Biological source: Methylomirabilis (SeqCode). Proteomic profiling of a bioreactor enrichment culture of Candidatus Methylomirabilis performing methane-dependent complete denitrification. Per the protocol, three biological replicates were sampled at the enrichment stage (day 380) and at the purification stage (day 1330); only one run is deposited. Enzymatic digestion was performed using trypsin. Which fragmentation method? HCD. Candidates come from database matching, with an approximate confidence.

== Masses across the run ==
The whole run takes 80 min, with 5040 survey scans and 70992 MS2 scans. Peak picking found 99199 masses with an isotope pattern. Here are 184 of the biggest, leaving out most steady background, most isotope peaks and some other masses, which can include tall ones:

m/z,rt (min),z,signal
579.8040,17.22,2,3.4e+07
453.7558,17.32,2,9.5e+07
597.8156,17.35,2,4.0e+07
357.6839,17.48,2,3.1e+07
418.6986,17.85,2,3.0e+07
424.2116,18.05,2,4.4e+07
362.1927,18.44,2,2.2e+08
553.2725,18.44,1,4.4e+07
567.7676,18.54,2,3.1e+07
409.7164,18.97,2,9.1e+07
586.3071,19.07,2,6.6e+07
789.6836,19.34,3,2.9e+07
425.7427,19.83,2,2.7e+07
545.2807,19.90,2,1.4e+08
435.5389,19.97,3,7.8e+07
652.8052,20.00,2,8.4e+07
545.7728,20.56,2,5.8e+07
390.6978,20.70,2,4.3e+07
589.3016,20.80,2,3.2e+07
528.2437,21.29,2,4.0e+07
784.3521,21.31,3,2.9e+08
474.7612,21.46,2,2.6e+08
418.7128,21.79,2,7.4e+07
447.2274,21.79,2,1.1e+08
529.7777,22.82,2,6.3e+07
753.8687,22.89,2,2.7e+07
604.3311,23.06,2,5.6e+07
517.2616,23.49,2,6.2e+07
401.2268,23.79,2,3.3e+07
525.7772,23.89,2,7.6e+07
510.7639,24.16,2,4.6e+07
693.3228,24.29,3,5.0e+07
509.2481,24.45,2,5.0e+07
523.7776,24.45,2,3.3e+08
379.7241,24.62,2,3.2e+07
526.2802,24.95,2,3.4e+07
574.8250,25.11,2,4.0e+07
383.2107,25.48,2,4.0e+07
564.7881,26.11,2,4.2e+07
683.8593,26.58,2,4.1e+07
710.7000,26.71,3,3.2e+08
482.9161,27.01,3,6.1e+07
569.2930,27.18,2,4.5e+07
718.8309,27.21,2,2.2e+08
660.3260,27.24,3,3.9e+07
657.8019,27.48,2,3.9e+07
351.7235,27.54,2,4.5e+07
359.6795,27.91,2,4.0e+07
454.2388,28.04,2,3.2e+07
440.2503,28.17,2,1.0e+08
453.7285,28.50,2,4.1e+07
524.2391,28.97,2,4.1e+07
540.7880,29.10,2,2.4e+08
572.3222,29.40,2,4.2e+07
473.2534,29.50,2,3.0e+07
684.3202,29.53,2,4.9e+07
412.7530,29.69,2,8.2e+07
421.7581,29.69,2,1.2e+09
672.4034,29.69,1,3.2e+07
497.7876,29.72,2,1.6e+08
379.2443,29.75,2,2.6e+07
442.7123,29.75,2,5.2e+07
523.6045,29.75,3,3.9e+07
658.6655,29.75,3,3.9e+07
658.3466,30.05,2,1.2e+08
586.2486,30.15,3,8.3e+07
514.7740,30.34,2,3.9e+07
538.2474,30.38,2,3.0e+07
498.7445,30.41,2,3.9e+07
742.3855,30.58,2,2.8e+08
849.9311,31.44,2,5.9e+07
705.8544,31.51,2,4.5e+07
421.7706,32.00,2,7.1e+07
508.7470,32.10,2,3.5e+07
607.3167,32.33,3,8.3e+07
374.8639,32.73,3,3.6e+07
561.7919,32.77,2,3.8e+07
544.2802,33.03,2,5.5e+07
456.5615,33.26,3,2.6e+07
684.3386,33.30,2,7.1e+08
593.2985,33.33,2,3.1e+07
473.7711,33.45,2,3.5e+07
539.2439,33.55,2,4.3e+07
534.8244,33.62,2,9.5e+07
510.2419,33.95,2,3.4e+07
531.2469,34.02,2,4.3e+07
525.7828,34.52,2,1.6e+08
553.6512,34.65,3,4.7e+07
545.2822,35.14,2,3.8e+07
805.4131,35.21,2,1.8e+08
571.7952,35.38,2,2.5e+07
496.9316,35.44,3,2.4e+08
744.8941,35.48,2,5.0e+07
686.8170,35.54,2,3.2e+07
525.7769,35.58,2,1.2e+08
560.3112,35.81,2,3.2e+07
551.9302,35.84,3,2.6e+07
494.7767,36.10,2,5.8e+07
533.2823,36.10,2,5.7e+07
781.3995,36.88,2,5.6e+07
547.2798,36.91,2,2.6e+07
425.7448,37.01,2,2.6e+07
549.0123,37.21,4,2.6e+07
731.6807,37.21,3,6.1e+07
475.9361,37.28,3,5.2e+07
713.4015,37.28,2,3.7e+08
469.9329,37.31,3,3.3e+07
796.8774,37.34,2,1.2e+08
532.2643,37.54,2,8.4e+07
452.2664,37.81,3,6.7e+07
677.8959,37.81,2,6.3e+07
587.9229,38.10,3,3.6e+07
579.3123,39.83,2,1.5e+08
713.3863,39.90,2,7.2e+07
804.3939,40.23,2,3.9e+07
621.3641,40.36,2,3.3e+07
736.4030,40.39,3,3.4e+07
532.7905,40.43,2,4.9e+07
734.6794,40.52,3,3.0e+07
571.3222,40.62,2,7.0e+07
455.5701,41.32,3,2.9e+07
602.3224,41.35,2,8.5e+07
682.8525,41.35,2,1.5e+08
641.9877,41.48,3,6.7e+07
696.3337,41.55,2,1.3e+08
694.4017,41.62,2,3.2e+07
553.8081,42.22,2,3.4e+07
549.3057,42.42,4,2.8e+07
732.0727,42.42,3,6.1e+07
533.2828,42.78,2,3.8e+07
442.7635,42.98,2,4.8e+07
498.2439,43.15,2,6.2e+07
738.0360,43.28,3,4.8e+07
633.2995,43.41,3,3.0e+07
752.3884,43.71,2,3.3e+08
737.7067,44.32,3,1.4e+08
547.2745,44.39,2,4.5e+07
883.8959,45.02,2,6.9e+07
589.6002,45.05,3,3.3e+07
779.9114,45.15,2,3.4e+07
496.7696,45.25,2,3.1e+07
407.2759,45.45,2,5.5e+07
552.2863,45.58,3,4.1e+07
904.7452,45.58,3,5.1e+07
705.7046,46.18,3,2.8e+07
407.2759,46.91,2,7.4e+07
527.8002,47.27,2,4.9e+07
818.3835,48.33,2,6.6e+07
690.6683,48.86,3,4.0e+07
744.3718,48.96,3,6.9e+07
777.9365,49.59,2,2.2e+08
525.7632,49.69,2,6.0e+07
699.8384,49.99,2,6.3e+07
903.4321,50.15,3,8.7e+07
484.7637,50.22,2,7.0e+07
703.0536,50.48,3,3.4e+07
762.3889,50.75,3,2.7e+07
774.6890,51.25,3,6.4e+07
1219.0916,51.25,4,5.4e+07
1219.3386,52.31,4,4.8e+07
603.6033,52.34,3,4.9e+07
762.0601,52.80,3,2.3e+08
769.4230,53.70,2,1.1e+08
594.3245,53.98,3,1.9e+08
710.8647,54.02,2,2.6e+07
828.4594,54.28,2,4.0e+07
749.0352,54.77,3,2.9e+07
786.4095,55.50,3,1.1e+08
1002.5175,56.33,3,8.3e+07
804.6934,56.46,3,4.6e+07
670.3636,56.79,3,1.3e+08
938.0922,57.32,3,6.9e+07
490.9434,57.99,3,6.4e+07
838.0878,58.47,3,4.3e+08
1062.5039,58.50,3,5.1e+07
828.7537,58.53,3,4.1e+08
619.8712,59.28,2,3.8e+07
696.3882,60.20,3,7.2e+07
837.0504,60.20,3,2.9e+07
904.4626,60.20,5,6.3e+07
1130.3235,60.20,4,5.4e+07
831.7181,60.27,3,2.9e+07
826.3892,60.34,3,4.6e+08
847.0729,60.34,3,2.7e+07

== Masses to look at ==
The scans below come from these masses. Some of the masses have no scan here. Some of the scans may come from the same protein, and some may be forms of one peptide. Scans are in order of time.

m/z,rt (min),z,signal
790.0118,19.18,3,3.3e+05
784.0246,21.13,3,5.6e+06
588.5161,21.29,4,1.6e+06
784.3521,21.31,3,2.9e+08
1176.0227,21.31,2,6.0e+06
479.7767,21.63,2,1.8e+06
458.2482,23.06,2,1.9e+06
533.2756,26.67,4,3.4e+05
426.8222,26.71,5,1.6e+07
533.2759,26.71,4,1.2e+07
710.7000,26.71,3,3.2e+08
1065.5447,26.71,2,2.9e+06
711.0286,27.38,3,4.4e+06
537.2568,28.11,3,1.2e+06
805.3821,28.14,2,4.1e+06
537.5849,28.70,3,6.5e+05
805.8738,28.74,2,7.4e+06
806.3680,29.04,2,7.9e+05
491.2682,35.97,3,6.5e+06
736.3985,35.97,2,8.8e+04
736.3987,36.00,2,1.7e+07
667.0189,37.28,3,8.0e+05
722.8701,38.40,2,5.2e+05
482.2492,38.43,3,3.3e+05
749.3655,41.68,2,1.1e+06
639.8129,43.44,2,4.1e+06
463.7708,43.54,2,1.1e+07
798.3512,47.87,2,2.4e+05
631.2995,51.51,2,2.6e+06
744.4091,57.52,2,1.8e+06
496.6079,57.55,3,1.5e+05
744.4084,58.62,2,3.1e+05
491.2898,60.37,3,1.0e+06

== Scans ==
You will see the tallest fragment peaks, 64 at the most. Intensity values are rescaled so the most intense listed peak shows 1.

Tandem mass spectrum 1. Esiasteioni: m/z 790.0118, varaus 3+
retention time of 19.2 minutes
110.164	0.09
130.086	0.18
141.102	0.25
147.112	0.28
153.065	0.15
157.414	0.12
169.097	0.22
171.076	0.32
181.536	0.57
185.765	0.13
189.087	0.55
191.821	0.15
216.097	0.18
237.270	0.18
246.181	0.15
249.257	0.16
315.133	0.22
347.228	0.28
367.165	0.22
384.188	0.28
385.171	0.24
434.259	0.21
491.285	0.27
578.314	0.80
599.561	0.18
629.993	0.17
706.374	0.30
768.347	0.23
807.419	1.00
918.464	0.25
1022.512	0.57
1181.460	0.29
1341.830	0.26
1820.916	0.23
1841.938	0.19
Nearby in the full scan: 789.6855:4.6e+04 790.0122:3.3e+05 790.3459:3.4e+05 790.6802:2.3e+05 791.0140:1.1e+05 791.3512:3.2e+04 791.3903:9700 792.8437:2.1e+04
Putative peptide: APN(deam)TPASGAN(deam)GDGSM(ox)SQTQSGSTVK (good)
Protein: Protease 1 (P15636, Achromobacter lyticus), a common contaminant
Fragment ions: y_1-NH3 = 130.09; a_2 = 141.10; y_1 = 147.11; b_2 = 169.10; internal-ST-H2O = 171.08; internal-ST = 189.09; internal-SQ = 216.10; y_2 = 246.18; y_3 = 347.23; internal-PASGA = 384.19; b_4 = 385.17; y_4 = 434.26; y_5 = 491.29; y_6 = 578.31; y_7 = 706.37; b_9 = 768.35; y_8 = 807.42; y_10 = 1022.51; b_14-H2O = 1181.46

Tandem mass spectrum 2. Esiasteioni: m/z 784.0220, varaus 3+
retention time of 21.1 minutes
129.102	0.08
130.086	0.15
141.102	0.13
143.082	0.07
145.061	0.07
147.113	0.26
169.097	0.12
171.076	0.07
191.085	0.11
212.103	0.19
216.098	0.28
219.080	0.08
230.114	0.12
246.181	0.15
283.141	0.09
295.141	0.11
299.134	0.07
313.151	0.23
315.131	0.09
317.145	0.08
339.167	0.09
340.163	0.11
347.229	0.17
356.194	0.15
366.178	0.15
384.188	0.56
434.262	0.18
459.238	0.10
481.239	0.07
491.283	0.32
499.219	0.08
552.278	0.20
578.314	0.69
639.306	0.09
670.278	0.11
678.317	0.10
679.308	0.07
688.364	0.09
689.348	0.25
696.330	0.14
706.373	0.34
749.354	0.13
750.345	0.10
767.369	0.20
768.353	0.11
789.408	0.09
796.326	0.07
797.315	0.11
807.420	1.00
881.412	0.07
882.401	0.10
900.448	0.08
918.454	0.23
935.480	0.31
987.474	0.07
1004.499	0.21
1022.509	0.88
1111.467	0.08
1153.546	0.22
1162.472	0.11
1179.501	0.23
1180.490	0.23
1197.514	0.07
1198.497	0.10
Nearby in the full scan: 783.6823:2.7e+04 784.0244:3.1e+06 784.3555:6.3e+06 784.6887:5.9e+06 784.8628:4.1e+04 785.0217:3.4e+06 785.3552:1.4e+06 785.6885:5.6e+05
Compared with scan 1, the neutral mass is about 17.97 Da lighter. Recurring here: scan 1's y_2, y_3, y_4, y_5, y_6, y_7, y_8 and y_10.
Putative peptide: APNTPASGANGDGSMSQTQSGSTVK (firm)
Protein: Protease 1 (P15636, Achromobacter lyticus), a common contaminant
Fragment ions: y_1-H2O = 129.10; y_1-NH3 = 130.09; a_2 = 141.10; internal-SG = 145.06; y_1 = 147.11; b_2 = 169.10; internal-SM-CO = 191.09; internal-PN = 212.10; internal-NT = 216.10; internal-SM = 219.08; internal-QT = 230.11; y_2 = 246.18; b_3 = 283.14; internal-PNT-H2O = 295.14; internal-SQT-H2O = 299.13; internal-PNT = 313.15; internal-SQT = 317.15; y_3 = 347.23; a_4 = 356.19; b_4-H2O = 366.18; b_4 = 384.19; y_4 = 434.26; y_9-H2O^2+ = 459.24; b_5 = 481.24; y_5 = 491.28; b_6 = 552.28; y_6 = 578.31; b_7 = 639.31; b_8-H2O = 678.32; b_8-NH3 = 679.31; y_7-H2O = 688.36; y_7-NH3 = 689.35; b_8 = 696.33; y_7 = 706.37; b_9-H2O = 749.35; b_9-NH3 = 750.35; b_9 = 767.37; y_8-H2O = 789.41; y_8 = 807.42; b_10 = 881.41; y_9-NH3 = 918.45; y_9 = 935.48; y_10-H2O = 1004.50; y_10 = 1022.51; y_11 = 1153.55; b_14-H2O = 1179.50; b_14-NH3 = 1180.49; b_14 = 1197.51

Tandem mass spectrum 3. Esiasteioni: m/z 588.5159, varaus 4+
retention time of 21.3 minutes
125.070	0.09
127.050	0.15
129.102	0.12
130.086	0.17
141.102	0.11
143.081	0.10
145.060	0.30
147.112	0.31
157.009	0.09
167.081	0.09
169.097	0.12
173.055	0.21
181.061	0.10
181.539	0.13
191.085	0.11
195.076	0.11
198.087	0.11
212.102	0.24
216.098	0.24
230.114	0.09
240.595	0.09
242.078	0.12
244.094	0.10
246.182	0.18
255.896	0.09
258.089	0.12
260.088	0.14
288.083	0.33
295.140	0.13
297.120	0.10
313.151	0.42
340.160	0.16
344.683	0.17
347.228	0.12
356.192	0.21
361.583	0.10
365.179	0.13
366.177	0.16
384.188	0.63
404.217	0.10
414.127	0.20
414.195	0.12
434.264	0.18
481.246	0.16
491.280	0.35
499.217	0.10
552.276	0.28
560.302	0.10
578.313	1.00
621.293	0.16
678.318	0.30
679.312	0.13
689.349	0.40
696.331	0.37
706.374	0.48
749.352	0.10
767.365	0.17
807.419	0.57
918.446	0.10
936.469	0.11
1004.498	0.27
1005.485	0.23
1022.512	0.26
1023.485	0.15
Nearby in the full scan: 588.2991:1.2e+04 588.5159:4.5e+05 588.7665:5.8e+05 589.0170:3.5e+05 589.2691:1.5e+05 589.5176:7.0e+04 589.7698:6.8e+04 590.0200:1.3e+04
Relative to scan 2, this peptide measures about 0.99 Da heavier. The peaks in common include that scan's y_2, y_3, y_4, y_5, y_6, y_7, y_8 and y_10.
Putative peptide: APNTPASGAN(deam)GDGSMSQTQSGSTVK (firm)
Protein: Protease 1 (P15636, Achromobacter lyticus), a common contaminant
Fragment ions: internal-SG-H2O = 127.05; y_1-H2O = 129.10; y_1-NH3 = 130.09; a_2 = 141.10; internal-SG = 145.06; y_1 = 147.11; b_2 = 169.10; internal-N(deam)G = 173.06; internal-NT-H2O = 198.09; internal-PN = 212.10; internal-NT = 216.10; internal-QT = 230.11; internal-DGS-H2O = 242.08; internal-GAN(deam) = 244.09; y_2 = 246.18; internal-DGS = 260.09; internal-N(deam)GD = 288.08; internal-PNT-H2O = 295.14; internal-PNT = 313.15; y_7-H2O^2+ = 344.68; y_3 = 347.23; a_4 = 356.19; b_4-H2O = 366.18; b_4 = 384.19; y_8^2+ = 404.22; y_4 = 434.26; b_5 = 481.25; y_5 = 491.28; internal-PASGAN(deam) = 499.22; b_6 = 552.28; y_6-H2O = 560.30; y_6 = 578.31; b_7-H2O = 621.29; b_8-H2O = 678.32; b_8-NH3 = 679.31; y_7-NH3 = 689.35; b_8 = 696.33; y_7 = 706.37; b_9-H2O = 749.35; b_9 = 767.37; y_8 = 807.42; y_9-NH3 = 918.45; y_10-H2O = 1004.50; y_10-NH3 = 1005.49; y_10 = 1022.51

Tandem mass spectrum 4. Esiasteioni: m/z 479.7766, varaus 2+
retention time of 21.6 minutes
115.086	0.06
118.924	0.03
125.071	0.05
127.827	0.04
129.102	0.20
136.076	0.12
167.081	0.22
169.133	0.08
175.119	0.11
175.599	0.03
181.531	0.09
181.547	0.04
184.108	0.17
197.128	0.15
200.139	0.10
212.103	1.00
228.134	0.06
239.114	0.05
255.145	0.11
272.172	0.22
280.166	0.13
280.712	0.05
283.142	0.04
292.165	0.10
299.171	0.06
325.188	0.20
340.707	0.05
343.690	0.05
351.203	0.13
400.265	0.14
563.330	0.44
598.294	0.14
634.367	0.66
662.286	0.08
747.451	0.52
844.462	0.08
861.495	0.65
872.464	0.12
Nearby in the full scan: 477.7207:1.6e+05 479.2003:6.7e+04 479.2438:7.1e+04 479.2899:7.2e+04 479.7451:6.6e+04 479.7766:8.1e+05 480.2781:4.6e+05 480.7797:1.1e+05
Putative peptide: PNLAYKPR (firm)
Protein: Glutamine synthetase (glnA, D5MN16, Methylomirabilis oxygeniifera)
Fragment ions: imm(Y) = 136.08; y_1 = 175.12; a_2 = 184.11; internal-NL-CO = 200.14; b_2 = 212.10; internal-NL = 228.13; y_2-NH3 = 255.15; y_2 = 272.17; internal-YK = 292.17; internal-NLA = 299.17; b_3 = 325.19; y_3 = 400.27; y_4 = 563.33; y_5 = 634.37; y_6 = 747.45; y_7-NH3 = 844.46; y_7 = 861.50

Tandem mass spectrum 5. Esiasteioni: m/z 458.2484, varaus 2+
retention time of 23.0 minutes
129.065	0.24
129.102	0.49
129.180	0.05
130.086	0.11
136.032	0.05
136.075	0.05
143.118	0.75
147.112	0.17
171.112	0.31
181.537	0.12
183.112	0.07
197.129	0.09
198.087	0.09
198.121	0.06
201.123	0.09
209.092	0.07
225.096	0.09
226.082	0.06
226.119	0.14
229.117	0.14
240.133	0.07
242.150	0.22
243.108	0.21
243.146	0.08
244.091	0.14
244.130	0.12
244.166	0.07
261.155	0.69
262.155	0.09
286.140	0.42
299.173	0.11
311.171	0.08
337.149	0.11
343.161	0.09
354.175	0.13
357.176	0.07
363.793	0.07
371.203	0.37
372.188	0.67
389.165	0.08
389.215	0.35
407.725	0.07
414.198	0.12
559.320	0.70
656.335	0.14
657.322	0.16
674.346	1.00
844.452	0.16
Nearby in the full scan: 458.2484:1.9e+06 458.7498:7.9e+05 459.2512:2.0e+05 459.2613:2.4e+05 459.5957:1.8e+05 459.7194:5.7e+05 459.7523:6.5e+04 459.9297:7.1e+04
Putative peptide: AGIDGIQNK (firm)
Protein: Glutamine synthetase (glnA, D5MN16, Methylomirabilis oxygeniifera)
Fragment ions: b_2 = 129.07; y_1-H2O = 129.10; y_1-NH3 = 130.09; internal-GI-CO = 143.12; y_1 = 147.11; internal-GI = 171.11; internal-ID-CO = 201.12; internal-ID = 229.12; b_3 = 242.15; internal-QN = 243.11; y_2-H2O = 243.15; y_2-NH3 = 244.13; y_2 = 261.16; internal-GID = 286.14; internal-GIQ = 299.17; internal-GIDG = 343.16; b_4 = 357.18; y_3-H2O = 371.20; y_3-NH3 = 372.19; y_3 = 389.22; b_5 = 414.20; y_5 = 559.32; y_6-H2O = 656.34; y_6-NH3 = 657.32; y_6 = 674.35; y_8 = 844.45

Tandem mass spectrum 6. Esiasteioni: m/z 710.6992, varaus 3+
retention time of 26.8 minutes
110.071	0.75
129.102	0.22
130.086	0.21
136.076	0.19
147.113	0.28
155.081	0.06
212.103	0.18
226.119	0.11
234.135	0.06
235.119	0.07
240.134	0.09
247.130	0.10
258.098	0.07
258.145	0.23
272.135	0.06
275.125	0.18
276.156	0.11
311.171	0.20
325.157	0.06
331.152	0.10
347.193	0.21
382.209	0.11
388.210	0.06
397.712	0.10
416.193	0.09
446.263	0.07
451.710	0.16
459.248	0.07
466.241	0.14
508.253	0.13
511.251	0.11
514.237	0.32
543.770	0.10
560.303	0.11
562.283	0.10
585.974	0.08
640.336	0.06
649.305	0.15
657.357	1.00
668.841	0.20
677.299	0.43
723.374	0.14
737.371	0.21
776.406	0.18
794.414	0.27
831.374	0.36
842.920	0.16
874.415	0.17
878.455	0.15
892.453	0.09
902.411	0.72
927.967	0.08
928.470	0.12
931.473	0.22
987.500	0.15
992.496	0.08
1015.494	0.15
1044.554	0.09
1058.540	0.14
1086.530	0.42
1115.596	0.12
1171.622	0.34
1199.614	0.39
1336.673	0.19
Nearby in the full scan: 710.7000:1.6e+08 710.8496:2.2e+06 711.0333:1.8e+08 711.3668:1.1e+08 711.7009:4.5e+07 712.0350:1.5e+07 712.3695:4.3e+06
Putative peptide: RDQNYPGAIAIHHPNVAEK (firm)
Protein: Protease 1 (P15636, Achromobacter lyticus), a common contaminant
Fragment ions: imm(H) = 110.07; y_1-H2O = 129.10; y_1-NH3 = 130.09; imm(Y) = 136.08; y_1 = 147.11; internal-PG = 155.08; internal-PN = 212.10; internal-PGA = 226.12; internal-HP = 235.12; internal-HH-CO = 247.13; y_2-H2O = 258.15; b_2 = 272.14; internal-HH = 275.13; y_2 = 276.16; internal-PNV = 311.17; y_3 = 347.19; internal-PNVA = 382.21; internal-IHH = 388.21; y_7^2+ = 397.71; b_7^2+ = 416.19; y_4 = 446.26; b_8^2+ = 451.71; internal-AIHH = 459.25; y_8^2+ = 466.24; b_9^2+ = 508.25; internal-PNVAE = 511.25; b_4 = 514.24; b_10^2+ = 543.77; y_5 = 560.30; y_6-NH3 = 640.34; a_5 = 649.31; y_6 = 657.36; b_12^2+ = 668.84; b_5 = 677.30; b_13^2+ = 737.37; y_7-H2O = 776.41; y_7 = 794.41; b_7 = 831.37; b_15^2+ = 842.92; a_8 = 874.42; b_16^2+ = 892.45; b_8 = 902.41; b_17^2+ = 927.97; b_17^2+ 13C = 928.47; y_8 = 931.47; y_18^2+ = 987.50; b_18^2+ = 992.50; b_9 = 1015.49; y_9 = 1044.55; a_10 = 1058.54; b_10 = 1086.53; y_10 = 1115.60; a_11 = 1171.62; b_11 = 1199.61; b_12 = 1336.67

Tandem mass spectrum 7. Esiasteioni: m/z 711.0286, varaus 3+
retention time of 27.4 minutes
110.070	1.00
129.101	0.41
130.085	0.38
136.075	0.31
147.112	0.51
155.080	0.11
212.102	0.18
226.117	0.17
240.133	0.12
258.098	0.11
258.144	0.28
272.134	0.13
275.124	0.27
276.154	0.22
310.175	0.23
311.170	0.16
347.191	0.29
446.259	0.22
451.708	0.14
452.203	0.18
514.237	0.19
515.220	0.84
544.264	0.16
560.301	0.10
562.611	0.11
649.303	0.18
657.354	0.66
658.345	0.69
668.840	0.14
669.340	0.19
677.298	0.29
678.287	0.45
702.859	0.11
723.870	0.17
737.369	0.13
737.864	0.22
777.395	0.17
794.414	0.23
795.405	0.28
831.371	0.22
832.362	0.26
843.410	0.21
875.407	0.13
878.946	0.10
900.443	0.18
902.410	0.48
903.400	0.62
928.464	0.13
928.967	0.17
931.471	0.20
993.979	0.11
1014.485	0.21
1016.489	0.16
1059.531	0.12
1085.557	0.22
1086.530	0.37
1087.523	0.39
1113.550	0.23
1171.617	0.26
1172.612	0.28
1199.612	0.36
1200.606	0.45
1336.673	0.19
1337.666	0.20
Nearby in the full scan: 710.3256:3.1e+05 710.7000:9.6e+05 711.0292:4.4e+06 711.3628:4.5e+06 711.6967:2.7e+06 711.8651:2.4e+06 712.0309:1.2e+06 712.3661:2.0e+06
Relative to scan 6, the neutral mass is about 0.99 Da heavier. Recurring here: that scan's y_1, y_2, y_3, y_4, y_5, y_6, y_7 and y_8. Shifted by that mass, divided by the ion's charge: scan 6's b_4 to 515.22, b_5 to 678.29, b_7 to 832.36, b_8 to 903.40, b_8^2+ to 452.20.
Putative peptide: RDQN(deam)YPGAIAIHHPNVAEK (good)
Protein: Protease 1 (P15636, Achromobacter lyticus), a common contaminant
Fragment ions: imm(H) = 110.07; y_1-H2O = 129.10; y_1-NH3 = 130.09; imm(Y) = 136.08; y_1 = 147.11; internal-PG = 155.08; internal-PN = 212.10; internal-PGA = 226.12; y_2-H2O = 258.14; b_2 = 272.13; internal-HH = 275.12; y_2 = 276.15; internal-PNV = 311.17; y_3 = 347.19; y_4 = 446.26; b_8^2+ = 452.20; b_4 = 515.22; b_10^2+ = 544.26; y_5 = 560.30; y_6 = 657.35; b_12^2+ = 669.34; b_5 = 678.29; b_13^2+ = 737.86; y_7-NH3 = 777.40; y_7 = 794.41; b_7 = 832.36; b_15^2+ = 843.41; b_8 = 903.40; b_17^2+ = 928.46; b_17^2+ 13C = 928.97; y_8 = 931.47; b_9 = 1016.49; b_10 = 1087.52; a_11 = 1172.61; b_11 = 1200.61; b_12 = 1337.67

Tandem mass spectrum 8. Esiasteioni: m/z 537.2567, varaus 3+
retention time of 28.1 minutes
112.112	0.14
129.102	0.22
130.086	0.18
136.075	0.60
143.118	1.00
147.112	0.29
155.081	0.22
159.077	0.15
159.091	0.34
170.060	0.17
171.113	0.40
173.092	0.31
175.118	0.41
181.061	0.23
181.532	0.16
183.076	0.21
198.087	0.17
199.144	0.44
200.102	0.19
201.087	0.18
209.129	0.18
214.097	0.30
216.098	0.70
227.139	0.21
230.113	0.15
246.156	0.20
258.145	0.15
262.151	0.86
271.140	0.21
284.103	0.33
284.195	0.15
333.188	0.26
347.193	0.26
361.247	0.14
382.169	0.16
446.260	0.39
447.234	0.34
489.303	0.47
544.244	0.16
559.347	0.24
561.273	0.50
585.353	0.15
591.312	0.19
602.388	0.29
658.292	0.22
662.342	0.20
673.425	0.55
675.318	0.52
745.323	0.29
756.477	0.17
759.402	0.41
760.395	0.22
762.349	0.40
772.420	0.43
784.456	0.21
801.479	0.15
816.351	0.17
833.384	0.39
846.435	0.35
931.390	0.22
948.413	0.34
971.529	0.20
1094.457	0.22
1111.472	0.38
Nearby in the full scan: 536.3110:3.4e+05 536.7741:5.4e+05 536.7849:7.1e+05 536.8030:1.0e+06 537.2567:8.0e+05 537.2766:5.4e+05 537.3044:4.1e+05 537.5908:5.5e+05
Putative peptide: GLISQYDASNNNSAR (firm)
Protein: Protease 1 (P15636, Achromobacter lyticus), a common contaminant
Fragment ions: imm(Y) = 136.08; a_2 = 143.12; b_2 = 171.11; y_1 = 175.12; y_2 = 246.16; b_3 = 284.20; y_3 = 333.19; y_4 = 447.23; y_5-NH3 = 544.24; y_5 = 561.27; y_6-NH3 = 658.29; b_6 = 662.34; y_6 = 675.32; y_7-NH3 = 745.32; y_7 = 762.35; y_8-NH3 = 816.35; y_8 = 833.38; y_9-NH3 = 931.39; y_9 = 948.41; y_10-NH3 = 1094.46; y_10 = 1111.47

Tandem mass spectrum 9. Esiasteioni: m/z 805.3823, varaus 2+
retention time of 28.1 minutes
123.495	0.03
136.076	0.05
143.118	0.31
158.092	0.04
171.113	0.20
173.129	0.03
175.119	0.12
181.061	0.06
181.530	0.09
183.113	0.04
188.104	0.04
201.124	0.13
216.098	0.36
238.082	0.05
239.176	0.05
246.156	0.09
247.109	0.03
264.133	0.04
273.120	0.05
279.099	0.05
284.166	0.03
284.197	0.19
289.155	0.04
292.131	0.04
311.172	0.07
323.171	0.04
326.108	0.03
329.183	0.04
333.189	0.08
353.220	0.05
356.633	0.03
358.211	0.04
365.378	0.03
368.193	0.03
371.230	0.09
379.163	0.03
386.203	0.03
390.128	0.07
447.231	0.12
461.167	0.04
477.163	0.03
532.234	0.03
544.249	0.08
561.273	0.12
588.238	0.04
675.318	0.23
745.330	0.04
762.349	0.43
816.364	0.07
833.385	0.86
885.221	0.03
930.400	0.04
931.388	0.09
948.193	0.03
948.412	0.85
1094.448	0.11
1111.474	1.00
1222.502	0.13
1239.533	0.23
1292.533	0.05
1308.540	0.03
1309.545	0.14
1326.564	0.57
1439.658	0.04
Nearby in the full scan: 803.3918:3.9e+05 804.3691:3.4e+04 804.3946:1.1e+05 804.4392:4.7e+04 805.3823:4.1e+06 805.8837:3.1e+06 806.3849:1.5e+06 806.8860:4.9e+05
The same neutral mass as scan 8, in a different charge state and at about the same time. The peaks in common include that scan's y_3, y_4, y_5, y_6, y_7, y_8, y_9 and y_10.
Putative peptide: GLISQYDASNNNSAR (firm)
Protein: Protease 1 (P15636, Achromobacter lyticus), a common contaminant
Fragment ions: imm(Y) = 136.08; a_2 = 143.12; y_1-NH3 = 158.09; b_2 = 171.11; internal-IS-CO = 173.13; y_1 = 175.12; internal-IS-H2O = 183.11; internal-SQ-CO = 188.10; internal-IS = 201.12; internal-SQ = 216.10; y_2 = 246.16; internal-QY-CO = 264.13; internal-ASN = 273.12; internal-YD = 279.10; b_3 = 284.20; internal-QY = 292.13; internal-ISQ-H2O = 311.17; internal-ISQ = 329.18; y_3 = 333.19; b_4-H2O = 353.22; b_4 = 371.23; internal-SQY = 379.16; y_4 = 447.23; y_5-NH3 = 544.25; y_5 = 561.27; y_6 = 675.32; y_7-NH3 = 745.33; y_7 = 762.35; y_8-NH3 = 816.36; y_8 = 833.39; y_9-H2O = 930.40; y_9-NH3 = 931.39; y_9 = 948.41; y_10-NH3 = 1094.45; y_10 = 1111.47; y_11-NH3 = 1222.50; y_11 = 1239.53; y_12-NH3 = 1309.55; y_12 = 1326.56; y_13 = 1439.66

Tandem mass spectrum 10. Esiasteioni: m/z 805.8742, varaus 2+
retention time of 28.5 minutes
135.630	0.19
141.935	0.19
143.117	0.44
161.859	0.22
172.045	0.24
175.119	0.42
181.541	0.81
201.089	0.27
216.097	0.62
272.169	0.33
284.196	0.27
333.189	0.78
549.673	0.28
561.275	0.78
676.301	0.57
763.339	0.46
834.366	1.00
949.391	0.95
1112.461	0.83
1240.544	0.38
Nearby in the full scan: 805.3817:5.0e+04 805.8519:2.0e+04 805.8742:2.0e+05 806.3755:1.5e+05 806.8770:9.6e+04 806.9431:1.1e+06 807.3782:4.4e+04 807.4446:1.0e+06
Compared with scan 9, the neutral mass is about 0.98 Da heavier. Recurring here: that scan's b_3, y_1, y_3 and y_5. Shifted by that mass: that scan's y_6 to 676.30, y_7 to 763.34, y_8 to 834.37, y_9 to 949.39, y_10 to 1112.46.
Putative peptide: GLISQYDASN(deam)NNSAR (fair); GLISQYDASNNN(deam)SAR (speculative)
The peaks do not settle the modification site.
Protein: Protease 1 (P15636, Achromobacter lyticus), a common contaminant
Fragment ions (first sequence): a_2 = 143.12; y_1 = 175.12; internal-SQ = 216.10; b_3 = 284.20; y_3 = 333.19; y_5 = 561.28; y_6 = 676.30; y_7 = 763.34; y_8 = 834.37; y_9 = 949.39; y_10 = 1112.46

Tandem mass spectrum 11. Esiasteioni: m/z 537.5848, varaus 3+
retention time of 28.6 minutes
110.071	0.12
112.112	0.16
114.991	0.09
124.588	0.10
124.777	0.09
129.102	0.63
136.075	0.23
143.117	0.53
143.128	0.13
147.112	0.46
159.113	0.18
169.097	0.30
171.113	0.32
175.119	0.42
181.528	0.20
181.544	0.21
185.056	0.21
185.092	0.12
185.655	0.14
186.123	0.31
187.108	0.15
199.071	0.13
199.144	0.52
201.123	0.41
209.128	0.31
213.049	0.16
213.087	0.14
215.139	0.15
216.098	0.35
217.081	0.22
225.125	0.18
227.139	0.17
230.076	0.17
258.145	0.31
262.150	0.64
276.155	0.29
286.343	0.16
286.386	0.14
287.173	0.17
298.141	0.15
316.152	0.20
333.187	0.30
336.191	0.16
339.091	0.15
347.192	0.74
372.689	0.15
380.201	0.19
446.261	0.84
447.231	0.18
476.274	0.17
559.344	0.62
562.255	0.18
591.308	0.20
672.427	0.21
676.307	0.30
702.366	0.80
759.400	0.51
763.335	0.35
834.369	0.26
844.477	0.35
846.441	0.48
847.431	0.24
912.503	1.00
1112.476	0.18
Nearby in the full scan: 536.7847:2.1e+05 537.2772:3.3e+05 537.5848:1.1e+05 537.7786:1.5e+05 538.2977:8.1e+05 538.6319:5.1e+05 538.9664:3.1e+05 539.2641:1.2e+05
Compared with scan 9, the neutral mass is about 0.98 Da heavier. The peaks in common include that scan's b_2, y_1, y_3 and y_4. Moved by the same mass: that scan's y_5 to 562.26, y_6 to 676.31, y_7 to 763.34, y_8 to 834.37, y_10 to 1112.48.
Putative peptide: GLISQYDASNN(deam)NSAR (good)
Protein: Protease 1 (P15636, Achromobacter lyticus), a common contaminant
Fragment ions: imm(Y) = 136.08; a_2 = 143.12; b_2 = 171.11; y_1 = 175.12; y_3 = 333.19; y_4 = 447.23; y_5 = 562.26; y_6 = 676.31; y_7 = 763.34; y_8 = 834.37; y_10 = 1112.48

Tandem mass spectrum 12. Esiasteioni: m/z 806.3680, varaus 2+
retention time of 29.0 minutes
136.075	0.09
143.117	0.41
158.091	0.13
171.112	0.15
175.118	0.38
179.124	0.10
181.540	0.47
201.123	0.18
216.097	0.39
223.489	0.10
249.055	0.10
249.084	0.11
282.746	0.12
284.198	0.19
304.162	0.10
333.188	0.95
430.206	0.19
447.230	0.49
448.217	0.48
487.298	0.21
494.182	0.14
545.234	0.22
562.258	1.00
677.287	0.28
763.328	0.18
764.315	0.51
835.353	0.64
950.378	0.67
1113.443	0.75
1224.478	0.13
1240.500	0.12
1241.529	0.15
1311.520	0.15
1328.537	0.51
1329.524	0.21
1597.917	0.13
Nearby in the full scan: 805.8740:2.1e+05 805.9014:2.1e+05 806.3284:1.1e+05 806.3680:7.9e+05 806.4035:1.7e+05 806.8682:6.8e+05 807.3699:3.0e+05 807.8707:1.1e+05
Against scan 11, this peptide measures about 0.99 Da heavier. Shared peaks include that scan's b_2, y_1, y_3, y_4 and y_5. Shifted by that mass: scan 11's y_6 to 677.29, y_7 to 764.32, y_8 to 835.35, y_10 to 1113.44.
Putative peptide: GLISQYDASN(deam)N(deam)NSAR (fair); GLISQYDASN(deam)NN(deam)SAR (speculative)
The peaks do not settle the modification site.
Protein: Protease 1 (P15636, Achromobacter lyticus), a common contaminant
Fragment ions (first sequence): imm(Y) = 136.08; a_2 = 143.12; y_1-NH3 = 158.09; b_2 = 171.11; y_1 = 175.12; internal-IS = 201.12; internal-SQ = 216.10; b_3 = 284.20; y_3 = 333.19; y_4-NH3 = 430.21; y_4 = 447.23; y_5-NH3 = 545.23; y_5 = 562.26; y_6 = 677.29; y_7 = 764.32; y_8 = 835.35; y_9 = 950.38; y_10 = 1113.44; y_11-NH3 = 1224.48; y_12 = 1328.54

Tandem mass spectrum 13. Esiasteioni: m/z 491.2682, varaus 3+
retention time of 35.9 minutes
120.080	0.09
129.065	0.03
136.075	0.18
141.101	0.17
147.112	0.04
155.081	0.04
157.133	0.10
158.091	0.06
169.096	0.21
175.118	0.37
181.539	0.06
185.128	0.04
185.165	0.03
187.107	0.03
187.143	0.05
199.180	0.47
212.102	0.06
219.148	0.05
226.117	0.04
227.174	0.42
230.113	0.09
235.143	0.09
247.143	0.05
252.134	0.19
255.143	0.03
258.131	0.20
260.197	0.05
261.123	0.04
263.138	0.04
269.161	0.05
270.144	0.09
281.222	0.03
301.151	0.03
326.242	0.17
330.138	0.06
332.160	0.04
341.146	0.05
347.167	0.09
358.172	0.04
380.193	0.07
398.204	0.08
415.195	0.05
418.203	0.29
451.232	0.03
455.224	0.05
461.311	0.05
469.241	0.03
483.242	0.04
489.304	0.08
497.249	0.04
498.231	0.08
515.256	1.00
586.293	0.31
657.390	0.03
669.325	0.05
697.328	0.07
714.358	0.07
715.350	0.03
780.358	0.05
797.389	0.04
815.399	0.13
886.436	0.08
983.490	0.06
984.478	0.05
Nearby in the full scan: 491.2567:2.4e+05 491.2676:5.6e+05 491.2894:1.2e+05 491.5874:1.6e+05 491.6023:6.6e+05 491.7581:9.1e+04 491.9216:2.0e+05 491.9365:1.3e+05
Putative peptide: LLVYPATQAPAGDR (firm)
Protein: Protease 1 (P15636, Achromobacter lyticus), a common contaminant
Fragment ions: internal-AG = 129.07; imm(Y) = 136.08; internal-PA-CO = 141.10; y_1-NH3 = 158.09; internal-PA = 169.10; y_1 = 175.12; a_2 = 199.18; internal-TQ-H2O = 212.10; internal-PAG = 226.12; b_2 = 227.17; internal-TQ = 230.11; internal-VY-CO = 235.14; internal-PAT-H2O = 252.13; y_5^2+ = 258.13; internal-YP = 261.12; internal-VY = 263.14; internal-PAT = 270.14; internal-ATQ = 301.15; b_3 = 326.24; y_3-NH3 = 330.14; internal-YPA = 332.16; internal-PAGD = 341.15; y_3 = 347.17; internal-PATQ = 398.20; y_4 = 418.20; a_4 = 461.31; internal-PATQA = 469.24; y_10-H2O^2+ = 483.24; b_4 = 489.30; y_5-H2O = 497.25; y_5-NH3 = 498.23; y_5 = 515.26; y_6 = 586.29; b_6 = 657.39; y_7-NH3 = 697.33; y_7 = 714.36; y_8-H2O = 797.39; y_8 = 815.40; y_9 = 886.44; y_10 = 983.49

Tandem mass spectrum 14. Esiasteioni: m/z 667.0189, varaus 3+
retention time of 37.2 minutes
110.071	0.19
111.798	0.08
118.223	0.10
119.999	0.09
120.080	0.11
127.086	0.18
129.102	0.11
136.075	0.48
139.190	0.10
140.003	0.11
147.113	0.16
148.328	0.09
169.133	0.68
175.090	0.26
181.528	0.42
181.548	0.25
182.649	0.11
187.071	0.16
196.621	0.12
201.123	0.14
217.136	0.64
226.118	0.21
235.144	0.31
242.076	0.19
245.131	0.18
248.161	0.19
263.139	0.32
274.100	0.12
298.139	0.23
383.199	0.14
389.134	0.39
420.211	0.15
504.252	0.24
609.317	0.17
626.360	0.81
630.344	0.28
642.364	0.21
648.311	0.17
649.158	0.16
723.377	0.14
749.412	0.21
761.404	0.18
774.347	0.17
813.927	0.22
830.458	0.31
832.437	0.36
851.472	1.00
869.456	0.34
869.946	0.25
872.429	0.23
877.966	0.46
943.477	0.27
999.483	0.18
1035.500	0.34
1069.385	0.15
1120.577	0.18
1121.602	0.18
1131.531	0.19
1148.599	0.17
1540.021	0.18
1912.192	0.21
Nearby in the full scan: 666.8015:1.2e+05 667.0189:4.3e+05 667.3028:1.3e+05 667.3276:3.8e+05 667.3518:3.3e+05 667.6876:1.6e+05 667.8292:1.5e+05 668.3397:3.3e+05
Putative peptide: SLDQATAIDPRVAEVPSTK selected as M+1 (speculative); SLDQ(deam)ATAIDPRVAEVPSTK (speculative)
The 1 Da shift has two readings: isotope or deamidation.
Protein: Imidazoleglycerol-phosphate dehydratase (hisB, A0A564ZG59, Candidatus Methylomirabilis), if the peptide is right
Fragment ions (first sequence): y_1-H2O = 129.10; y_1 = 147.11; b_2 = 201.12; y_2 = 248.16; b_3-H2O = 298.14; y_8 = 830.46; b_16^2+ = 832.44

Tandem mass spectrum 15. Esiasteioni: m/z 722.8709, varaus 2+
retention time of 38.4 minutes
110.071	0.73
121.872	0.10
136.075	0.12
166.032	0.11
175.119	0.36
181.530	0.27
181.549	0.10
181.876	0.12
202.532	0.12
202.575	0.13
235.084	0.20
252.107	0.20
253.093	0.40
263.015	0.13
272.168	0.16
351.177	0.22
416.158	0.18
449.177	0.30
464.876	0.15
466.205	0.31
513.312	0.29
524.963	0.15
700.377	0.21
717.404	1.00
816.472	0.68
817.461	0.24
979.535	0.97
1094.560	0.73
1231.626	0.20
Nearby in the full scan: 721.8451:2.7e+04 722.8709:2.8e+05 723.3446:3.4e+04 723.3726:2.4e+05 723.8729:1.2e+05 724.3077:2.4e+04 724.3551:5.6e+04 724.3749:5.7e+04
Putative peptide: VNHDYVGFGPLAR (firm)
Protein: Protease 1 (P15636, Achromobacter lyticus), a common contaminant
Fragment ions: imm(H) = 110.07; imm(Y) = 136.08; y_1 = 175.12; internal-NH = 252.11; internal-HD = 253.09; b_3 = 351.18; internal-HDY = 416.16; b_4-NH3 = 449.18; b_4 = 466.21; y_5 = 513.31; y_7-NH3 = 700.38; y_7 = 717.40; y_8 = 816.47; y_9 = 979.54; y_10 = 1094.56; y_11 = 1231.63

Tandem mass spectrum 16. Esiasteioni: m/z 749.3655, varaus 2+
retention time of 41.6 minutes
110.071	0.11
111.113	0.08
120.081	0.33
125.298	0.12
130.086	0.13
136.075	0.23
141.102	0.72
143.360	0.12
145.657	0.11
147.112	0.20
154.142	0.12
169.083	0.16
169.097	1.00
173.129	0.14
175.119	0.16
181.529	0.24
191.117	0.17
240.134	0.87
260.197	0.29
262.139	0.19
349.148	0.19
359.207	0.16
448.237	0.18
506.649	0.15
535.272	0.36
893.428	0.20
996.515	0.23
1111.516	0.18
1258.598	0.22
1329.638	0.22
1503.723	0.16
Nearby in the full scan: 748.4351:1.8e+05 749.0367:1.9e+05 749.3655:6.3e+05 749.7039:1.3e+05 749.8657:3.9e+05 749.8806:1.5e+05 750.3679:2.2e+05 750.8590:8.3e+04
Putative peptide: PAAFDYANLSSVDK (firm)
Protein: Protease 1 (P15636, Achromobacter lyticus), a common contaminant
Fragment ions: imm(F) = 120.08; y_1-NH3 = 130.09; imm(Y) = 136.08; a_2 = 141.10; y_1 = 147.11; b_2 = 169.10; b_3 = 240.13; y_2 = 262.14; internal-YAN = 349.15; y_4 = 448.24; y_5 = 535.27; y_9 = 996.52; y_10 = 1111.52; y_11 = 1258.60; y_12 = 1329.64

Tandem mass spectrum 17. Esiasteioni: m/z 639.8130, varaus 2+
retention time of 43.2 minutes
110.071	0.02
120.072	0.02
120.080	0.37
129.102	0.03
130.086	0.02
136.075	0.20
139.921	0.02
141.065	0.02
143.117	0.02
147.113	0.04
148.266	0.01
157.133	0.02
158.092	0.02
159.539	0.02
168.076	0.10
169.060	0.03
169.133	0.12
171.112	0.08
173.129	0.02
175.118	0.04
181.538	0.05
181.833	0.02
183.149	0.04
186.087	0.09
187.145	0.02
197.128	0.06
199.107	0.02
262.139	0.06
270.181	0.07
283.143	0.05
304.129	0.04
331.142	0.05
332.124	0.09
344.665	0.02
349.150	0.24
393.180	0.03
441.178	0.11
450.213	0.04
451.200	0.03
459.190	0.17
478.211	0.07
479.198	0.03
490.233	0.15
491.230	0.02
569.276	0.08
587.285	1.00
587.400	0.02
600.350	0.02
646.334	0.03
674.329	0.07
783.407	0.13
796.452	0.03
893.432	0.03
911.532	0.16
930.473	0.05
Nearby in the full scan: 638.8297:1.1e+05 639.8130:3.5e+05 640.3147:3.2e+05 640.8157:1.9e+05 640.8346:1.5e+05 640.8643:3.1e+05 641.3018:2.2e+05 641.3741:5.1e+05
Putative peptide: QGYFPVPPMDK (firm)
Protein: Glutamine synthetase (glnA, D5MN16, Methylomirabilis oxygeniifera)
Fragment ions: imm(F) = 120.08; y_1-H2O = 129.10; y_1-NH3 = 130.09; imm(Y) = 136.08; y_1 = 147.11; a_2 = 158.09; b_2-H2O = 168.08; b_2-NH3 = 169.06; internal-PV-CO = 169.13; b_2 = 186.09; internal-PV = 197.13; y_2 = 262.14; b_3-H2O = 331.14; b_3-NH3 = 332.12; b_3 = 349.15; y_3 = 393.18; internal-PPMD = 441.18; b_4-H2O = 478.21; y_4 = 490.23; y_5-H2O = 569.28; y_5 = 587.29; b_6-H2O = 674.33; y_7 = 783.41; y_8 = 930.47

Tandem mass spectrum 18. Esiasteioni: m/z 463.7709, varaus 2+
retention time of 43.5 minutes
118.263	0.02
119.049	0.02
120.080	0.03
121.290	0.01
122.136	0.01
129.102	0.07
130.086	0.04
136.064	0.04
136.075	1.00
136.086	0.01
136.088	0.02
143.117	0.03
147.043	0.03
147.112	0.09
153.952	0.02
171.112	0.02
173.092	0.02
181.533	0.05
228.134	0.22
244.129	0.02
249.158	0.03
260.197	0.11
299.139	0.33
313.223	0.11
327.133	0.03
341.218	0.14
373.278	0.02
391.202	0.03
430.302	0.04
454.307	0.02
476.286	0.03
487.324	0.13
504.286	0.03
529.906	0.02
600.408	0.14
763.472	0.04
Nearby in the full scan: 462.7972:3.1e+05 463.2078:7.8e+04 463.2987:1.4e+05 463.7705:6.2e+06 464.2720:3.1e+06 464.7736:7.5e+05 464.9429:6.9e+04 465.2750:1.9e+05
Putative peptide: YYIGGLLK (firm)
Protein: Glutamine synthetase (glnA, D5MN16, Methylomirabilis oxygeniifera)
Fragment ions: y_1-H2O = 129.10; y_1-NH3 = 130.09; imm(Y) = 136.08; internal-IG-CO = 143.12; y_1 = 147.11; internal-IG = 171.11; internal-IGG = 228.13; y_2 = 260.20; a_2 = 299.14; b_2 = 327.13; internal-IGGL = 341.22; y_3 = 373.28; y_4 = 430.30; y_5 = 487.32; y_6 = 600.41; y_7 = 763.47

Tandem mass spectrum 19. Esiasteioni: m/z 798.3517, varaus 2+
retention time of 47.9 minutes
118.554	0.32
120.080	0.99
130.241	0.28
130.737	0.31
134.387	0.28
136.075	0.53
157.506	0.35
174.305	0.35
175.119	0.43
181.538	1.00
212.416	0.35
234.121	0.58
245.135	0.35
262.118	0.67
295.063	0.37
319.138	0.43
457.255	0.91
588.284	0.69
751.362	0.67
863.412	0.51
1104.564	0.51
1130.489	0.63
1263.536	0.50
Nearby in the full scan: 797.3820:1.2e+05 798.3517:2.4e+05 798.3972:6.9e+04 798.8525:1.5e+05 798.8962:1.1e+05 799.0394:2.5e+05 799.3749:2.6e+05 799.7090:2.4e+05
Putative peptide: NFGFTDYYMPAGGR (firm)
Protein: Protease 1 (P15636, Achromobacter lyticus), a common contaminant
Fragment ions: imm(F) = 120.08; imm(Y) = 136.08; y_1 = 175.12; a_2 = 234.12; b_2 = 262.12; b_3 = 319.14; y_5 = 457.26; y_6 = 588.28; y_7 = 751.36; y_10 = 1130.49

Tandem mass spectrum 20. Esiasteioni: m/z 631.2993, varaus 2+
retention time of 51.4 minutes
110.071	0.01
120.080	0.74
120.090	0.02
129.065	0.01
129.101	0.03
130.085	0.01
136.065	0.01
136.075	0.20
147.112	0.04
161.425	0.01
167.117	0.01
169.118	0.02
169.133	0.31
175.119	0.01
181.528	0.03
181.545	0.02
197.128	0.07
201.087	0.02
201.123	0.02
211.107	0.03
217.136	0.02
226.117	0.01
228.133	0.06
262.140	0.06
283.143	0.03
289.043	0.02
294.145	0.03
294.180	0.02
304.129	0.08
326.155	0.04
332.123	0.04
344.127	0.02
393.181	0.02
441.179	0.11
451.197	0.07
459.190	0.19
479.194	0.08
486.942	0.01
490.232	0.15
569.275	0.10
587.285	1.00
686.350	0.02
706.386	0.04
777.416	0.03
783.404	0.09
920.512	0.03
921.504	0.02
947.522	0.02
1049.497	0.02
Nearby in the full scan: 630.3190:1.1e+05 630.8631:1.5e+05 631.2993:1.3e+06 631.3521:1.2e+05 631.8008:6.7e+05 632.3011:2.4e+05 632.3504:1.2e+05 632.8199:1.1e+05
Compared with scan 17, this peptide measures about 17.03 Da lighter. Recurring here: that scan's y_1, y_2, y_3, y_4, y_5 and y_7. Moved by the same mass: that scan's b_3 to 332.12.
Putative peptide: (pyro)-QGYFPVPPMDK (firm)
Protein: Glutamine synthetase (glnA, D5MN16, Methylomirabilis oxygeniifera)
Fragment ions: imm(F) = 120.08; y_1-H2O = 129.10; y_1-NH3 = 130.09; imm(Y) = 136.08; y_1 = 147.11; internal-PV-CO = 169.13; internal-PV = 197.13; y_2 = 262.14; y_5^2+ = 294.15; internal-PVP = 294.18; a_3 = 304.13; b_3 = 332.12; internal-PMD = 344.13; y_3 = 393.18; internal-PPMD = 441.18; a_4 = 451.20; b_4 = 479.19; y_4 = 490.23; y_5-H2O = 569.28; y_5 = 587.29; y_6 = 686.35; y_7 = 783.40

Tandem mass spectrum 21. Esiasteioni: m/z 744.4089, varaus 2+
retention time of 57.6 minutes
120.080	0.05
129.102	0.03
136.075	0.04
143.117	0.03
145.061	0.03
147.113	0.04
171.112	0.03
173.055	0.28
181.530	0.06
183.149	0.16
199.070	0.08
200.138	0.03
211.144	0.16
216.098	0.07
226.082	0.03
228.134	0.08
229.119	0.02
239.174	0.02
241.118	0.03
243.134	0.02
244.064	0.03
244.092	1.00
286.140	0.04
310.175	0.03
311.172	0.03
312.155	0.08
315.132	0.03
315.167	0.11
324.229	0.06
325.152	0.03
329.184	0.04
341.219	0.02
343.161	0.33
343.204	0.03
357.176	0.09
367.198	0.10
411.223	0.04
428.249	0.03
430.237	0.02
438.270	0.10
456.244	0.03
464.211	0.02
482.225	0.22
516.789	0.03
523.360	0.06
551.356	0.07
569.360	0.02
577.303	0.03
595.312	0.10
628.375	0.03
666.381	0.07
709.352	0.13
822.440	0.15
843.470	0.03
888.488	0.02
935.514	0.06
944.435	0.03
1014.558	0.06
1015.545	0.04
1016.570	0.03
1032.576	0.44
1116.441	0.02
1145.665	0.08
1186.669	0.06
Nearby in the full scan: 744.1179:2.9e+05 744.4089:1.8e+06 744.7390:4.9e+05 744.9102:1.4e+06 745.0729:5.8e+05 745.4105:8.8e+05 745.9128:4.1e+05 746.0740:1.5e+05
Putative peptide: DGAVLPILNLN(deam)GYK (firm)
Protein: Probable phosphoketolase (xpkA, A0A564ZHG2, Candidatus Methylomirabilis)
Fragment ions: y_1-H2O = 129.10; imm(Y) = 136.08; internal-AV-CO = 143.12; a_2 = 145.06; y_1 = 147.11; internal-AV = 171.11; b_2 = 173.06; internal-LP-CO = 183.15; internal-LN-CO = 200.14; internal-LP = 211.14; a_3 = 216.10; b_3-H2O = 226.08; internal-LN = 228.13; internal-LN(deam) = 229.12; b_3 = 244.09; internal-LN(deam)G = 286.14; y_2 = 310.18; a_4 = 315.17; internal-LPI = 324.23; b_4-H2O = 325.15; internal-ILN = 341.22; b_4 = 343.16; y_3 = 367.20; a_5 = 428.25; internal-PILN = 438.27; b_5 = 456.24; y_4-H2O = 464.21; y_4 = 482.23; y_9^2+ = 516.79; internal-PILNL = 551.36; y_5 = 595.31; b_7 = 666.38; y_6 = 709.35; y_7 = 822.44; y_8 = 935.51; y_9-NH3 = 1015.55; y_9 = 1032.58; y_10 = 1145.67

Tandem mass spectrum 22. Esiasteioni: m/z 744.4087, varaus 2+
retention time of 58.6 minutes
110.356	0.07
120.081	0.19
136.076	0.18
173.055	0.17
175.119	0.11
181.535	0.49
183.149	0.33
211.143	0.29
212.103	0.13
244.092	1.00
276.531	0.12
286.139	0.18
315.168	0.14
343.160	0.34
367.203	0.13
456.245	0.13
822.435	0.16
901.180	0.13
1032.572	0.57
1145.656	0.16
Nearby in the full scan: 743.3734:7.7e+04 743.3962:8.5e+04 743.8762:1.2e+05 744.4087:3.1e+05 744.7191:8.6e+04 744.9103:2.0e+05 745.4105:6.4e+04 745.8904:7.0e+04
The same precursor as scan 21. The peaks in common include that scan's b_2, b_3, b_4, b_5, y_7, y_9 and y_10.
Putative peptide: DGAVLPILNLN(deam)GYK (fair); DGAVLPILN(deam)LNGYK (speculative)
The peaks do not settle the modification site.
Protein: Probable phosphoketolase (xpkA, A0A564ZHG2, Candidatus Methylomirabilis)
Fragment ions (first sequence): imm(Y) = 136.08; b_2 = 173.06; internal-LP-CO = 183.15; internal-LP = 211.14; b_3 = 244.09; internal-LN(deam)G = 286.14; a_4 = 315.17; b_4 = 343.16; b_5 = 456.25; y_7 = 822.44; y_9 = 1032.57; y_10 = 1145.66

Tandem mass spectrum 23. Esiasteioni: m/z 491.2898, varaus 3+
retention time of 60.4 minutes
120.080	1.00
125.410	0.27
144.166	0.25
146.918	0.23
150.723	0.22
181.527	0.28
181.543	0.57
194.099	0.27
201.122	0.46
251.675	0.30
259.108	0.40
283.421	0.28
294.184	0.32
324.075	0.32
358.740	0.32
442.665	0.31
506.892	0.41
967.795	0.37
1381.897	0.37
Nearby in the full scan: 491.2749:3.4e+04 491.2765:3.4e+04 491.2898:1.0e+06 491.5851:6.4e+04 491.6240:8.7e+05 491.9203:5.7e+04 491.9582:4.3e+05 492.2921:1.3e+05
Putative peptide: not identified

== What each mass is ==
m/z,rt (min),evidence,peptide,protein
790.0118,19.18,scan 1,APN(deam)TPASGAN(deam)GDGSM(ox)SQTQSGSTVK,"Protease 1 (P15636) of Achromobacter lyticus, a contaminant"
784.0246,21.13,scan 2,APNTPASGANGDGSMSQTQSGSTVK,"Protease 1 (P15636) of Achromobacter lyticus, a contaminant"
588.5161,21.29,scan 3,APNTPASGAN(deam)GDGSMSQTQSGSTVK,"Protease 1 (P15636) of Achromobacter lyticus, a contaminant"
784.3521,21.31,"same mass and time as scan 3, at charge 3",APNTPASGAN(deam)GDGSMSQTQSGSTVK,"Protease 1 (P15636) of Achromobacter lyticus, a contaminant"
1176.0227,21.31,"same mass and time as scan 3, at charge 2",APNTPASGAN(deam)GDGSMSQTQSGSTVK,"Protease 1 (P15636) of Achromobacter lyticus, a contaminant"
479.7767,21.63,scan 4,PNLAYKPR,glnA
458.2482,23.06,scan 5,AGIDGIQNK,glnA
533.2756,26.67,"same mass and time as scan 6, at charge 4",RDQNYPGAIAIHHPNVAEK,"Protease 1 (P15636) of Achromobacter lyticus, a contaminant"
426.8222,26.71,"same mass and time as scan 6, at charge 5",RDQNYPGAIAIHHPNVAEK,"Protease 1 (P15636) of Achromobacter lyticus, a contaminant"
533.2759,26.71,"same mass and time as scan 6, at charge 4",RDQNYPGAIAIHHPNVAEK,"Protease 1 (P15636) of Achromobacter lyticus, a contaminant"
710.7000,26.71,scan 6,RDQNYPGAIAIHHPNVAEK,"Protease 1 (P15636) of Achromobacter lyticus, a contaminant"
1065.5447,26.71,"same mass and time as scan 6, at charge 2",RDQNYPGAIAIHHPNVAEK,"Protease 1 (P15636) of Achromobacter lyticus, a contaminant"
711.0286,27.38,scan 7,RDQN(deam)YPGAIAIHHPNVAEK,"Protease 1 (P15636) of Achromobacter lyticus, a contaminant"
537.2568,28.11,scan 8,GLISQYDASNNNSAR,"Protease 1 (P15636) of Achromobacter lyticus, a contaminant"
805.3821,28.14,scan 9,GLISQYDASNNNSAR,"Protease 1 (P15636) of Achromobacter lyticus, a contaminant"
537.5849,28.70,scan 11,GLISQYDASNN(deam)NSAR,"Protease 1 (P15636) of Achromobacter lyticus, a contaminant"
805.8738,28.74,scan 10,GLISQYDASN(deam)NNSAR (site uncertain),"Protease 1 (P15636) of Achromobacter lyticus, a contaminant"
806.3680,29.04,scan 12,GLISQYDASN(deam)N(deam)NSAR (site uncertain),"Protease 1 (P15636) of Achromobacter lyticus, a contaminant"
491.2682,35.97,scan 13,LLVYPATQAPAGDR,"Protease 1 (P15636) of Achromobacter lyticus, a contaminant"
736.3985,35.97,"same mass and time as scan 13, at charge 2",LLVYPATQAPAGDR,"Protease 1 (P15636) of Achromobacter lyticus, a contaminant"
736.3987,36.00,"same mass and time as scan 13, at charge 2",LLVYPATQAPAGDR,"Protease 1 (P15636) of Achromobacter lyticus, a contaminant"
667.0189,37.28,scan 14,SLDQATAIDPRVAEVPSTK selected as M+1 (only a guess),"hisB, if the peptide is right"
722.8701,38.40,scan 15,VNHDYVGFGPLAR,"Protease 1 (P15636) of Achromobacter lyticus, a contaminant"
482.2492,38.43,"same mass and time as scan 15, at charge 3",VNHDYVGFGPLAR,"Protease 1 (P15636) of Achromobacter lyticus, a contaminant"
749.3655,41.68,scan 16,PAAFDYANLSSVDK,"Protease 1 (P15636) of Achromobacter lyticus, a contaminant"
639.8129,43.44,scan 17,QGYFPVPPMDK,glnA
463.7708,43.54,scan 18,YYIGGLLK,glnA
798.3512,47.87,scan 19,NFGFTDYYMPAGGR,"Protease 1 (P15636) of Achromobacter lyticus, a contaminant"
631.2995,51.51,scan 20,(pyro)-QGYFPVPPMDK,glnA
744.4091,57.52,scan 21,DGAVLPILNLN(deam)GYK,xpkA
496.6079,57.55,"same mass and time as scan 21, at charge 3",DGAVLPILNLN(deam)GYK,xpkA
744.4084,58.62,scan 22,DGAVLPILNLN(deam)GYK (site uncertain),xpkA
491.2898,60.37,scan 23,unknown,-

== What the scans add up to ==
- Scans 1, 2, 3, 6, 7, 8, 9, 10, 11, 12, 13, 15, 16 and 19: 7 peptides of Protease 1 (P15636, Achromobacter lyticus), a common contaminant. These scans cover residues 26-39, 109-151, 184-196, 287-311 and 342-360 of its 653 residues.
- Scans 4, 5, 17, 18 and 20: 4 peptides of Glutamine synthetase (glnA, D5MN16, Methylomirabilis oxygeniifera). These scans cover residues 75-82, 85-95, 205-212 and 287-295 of its 379 residues.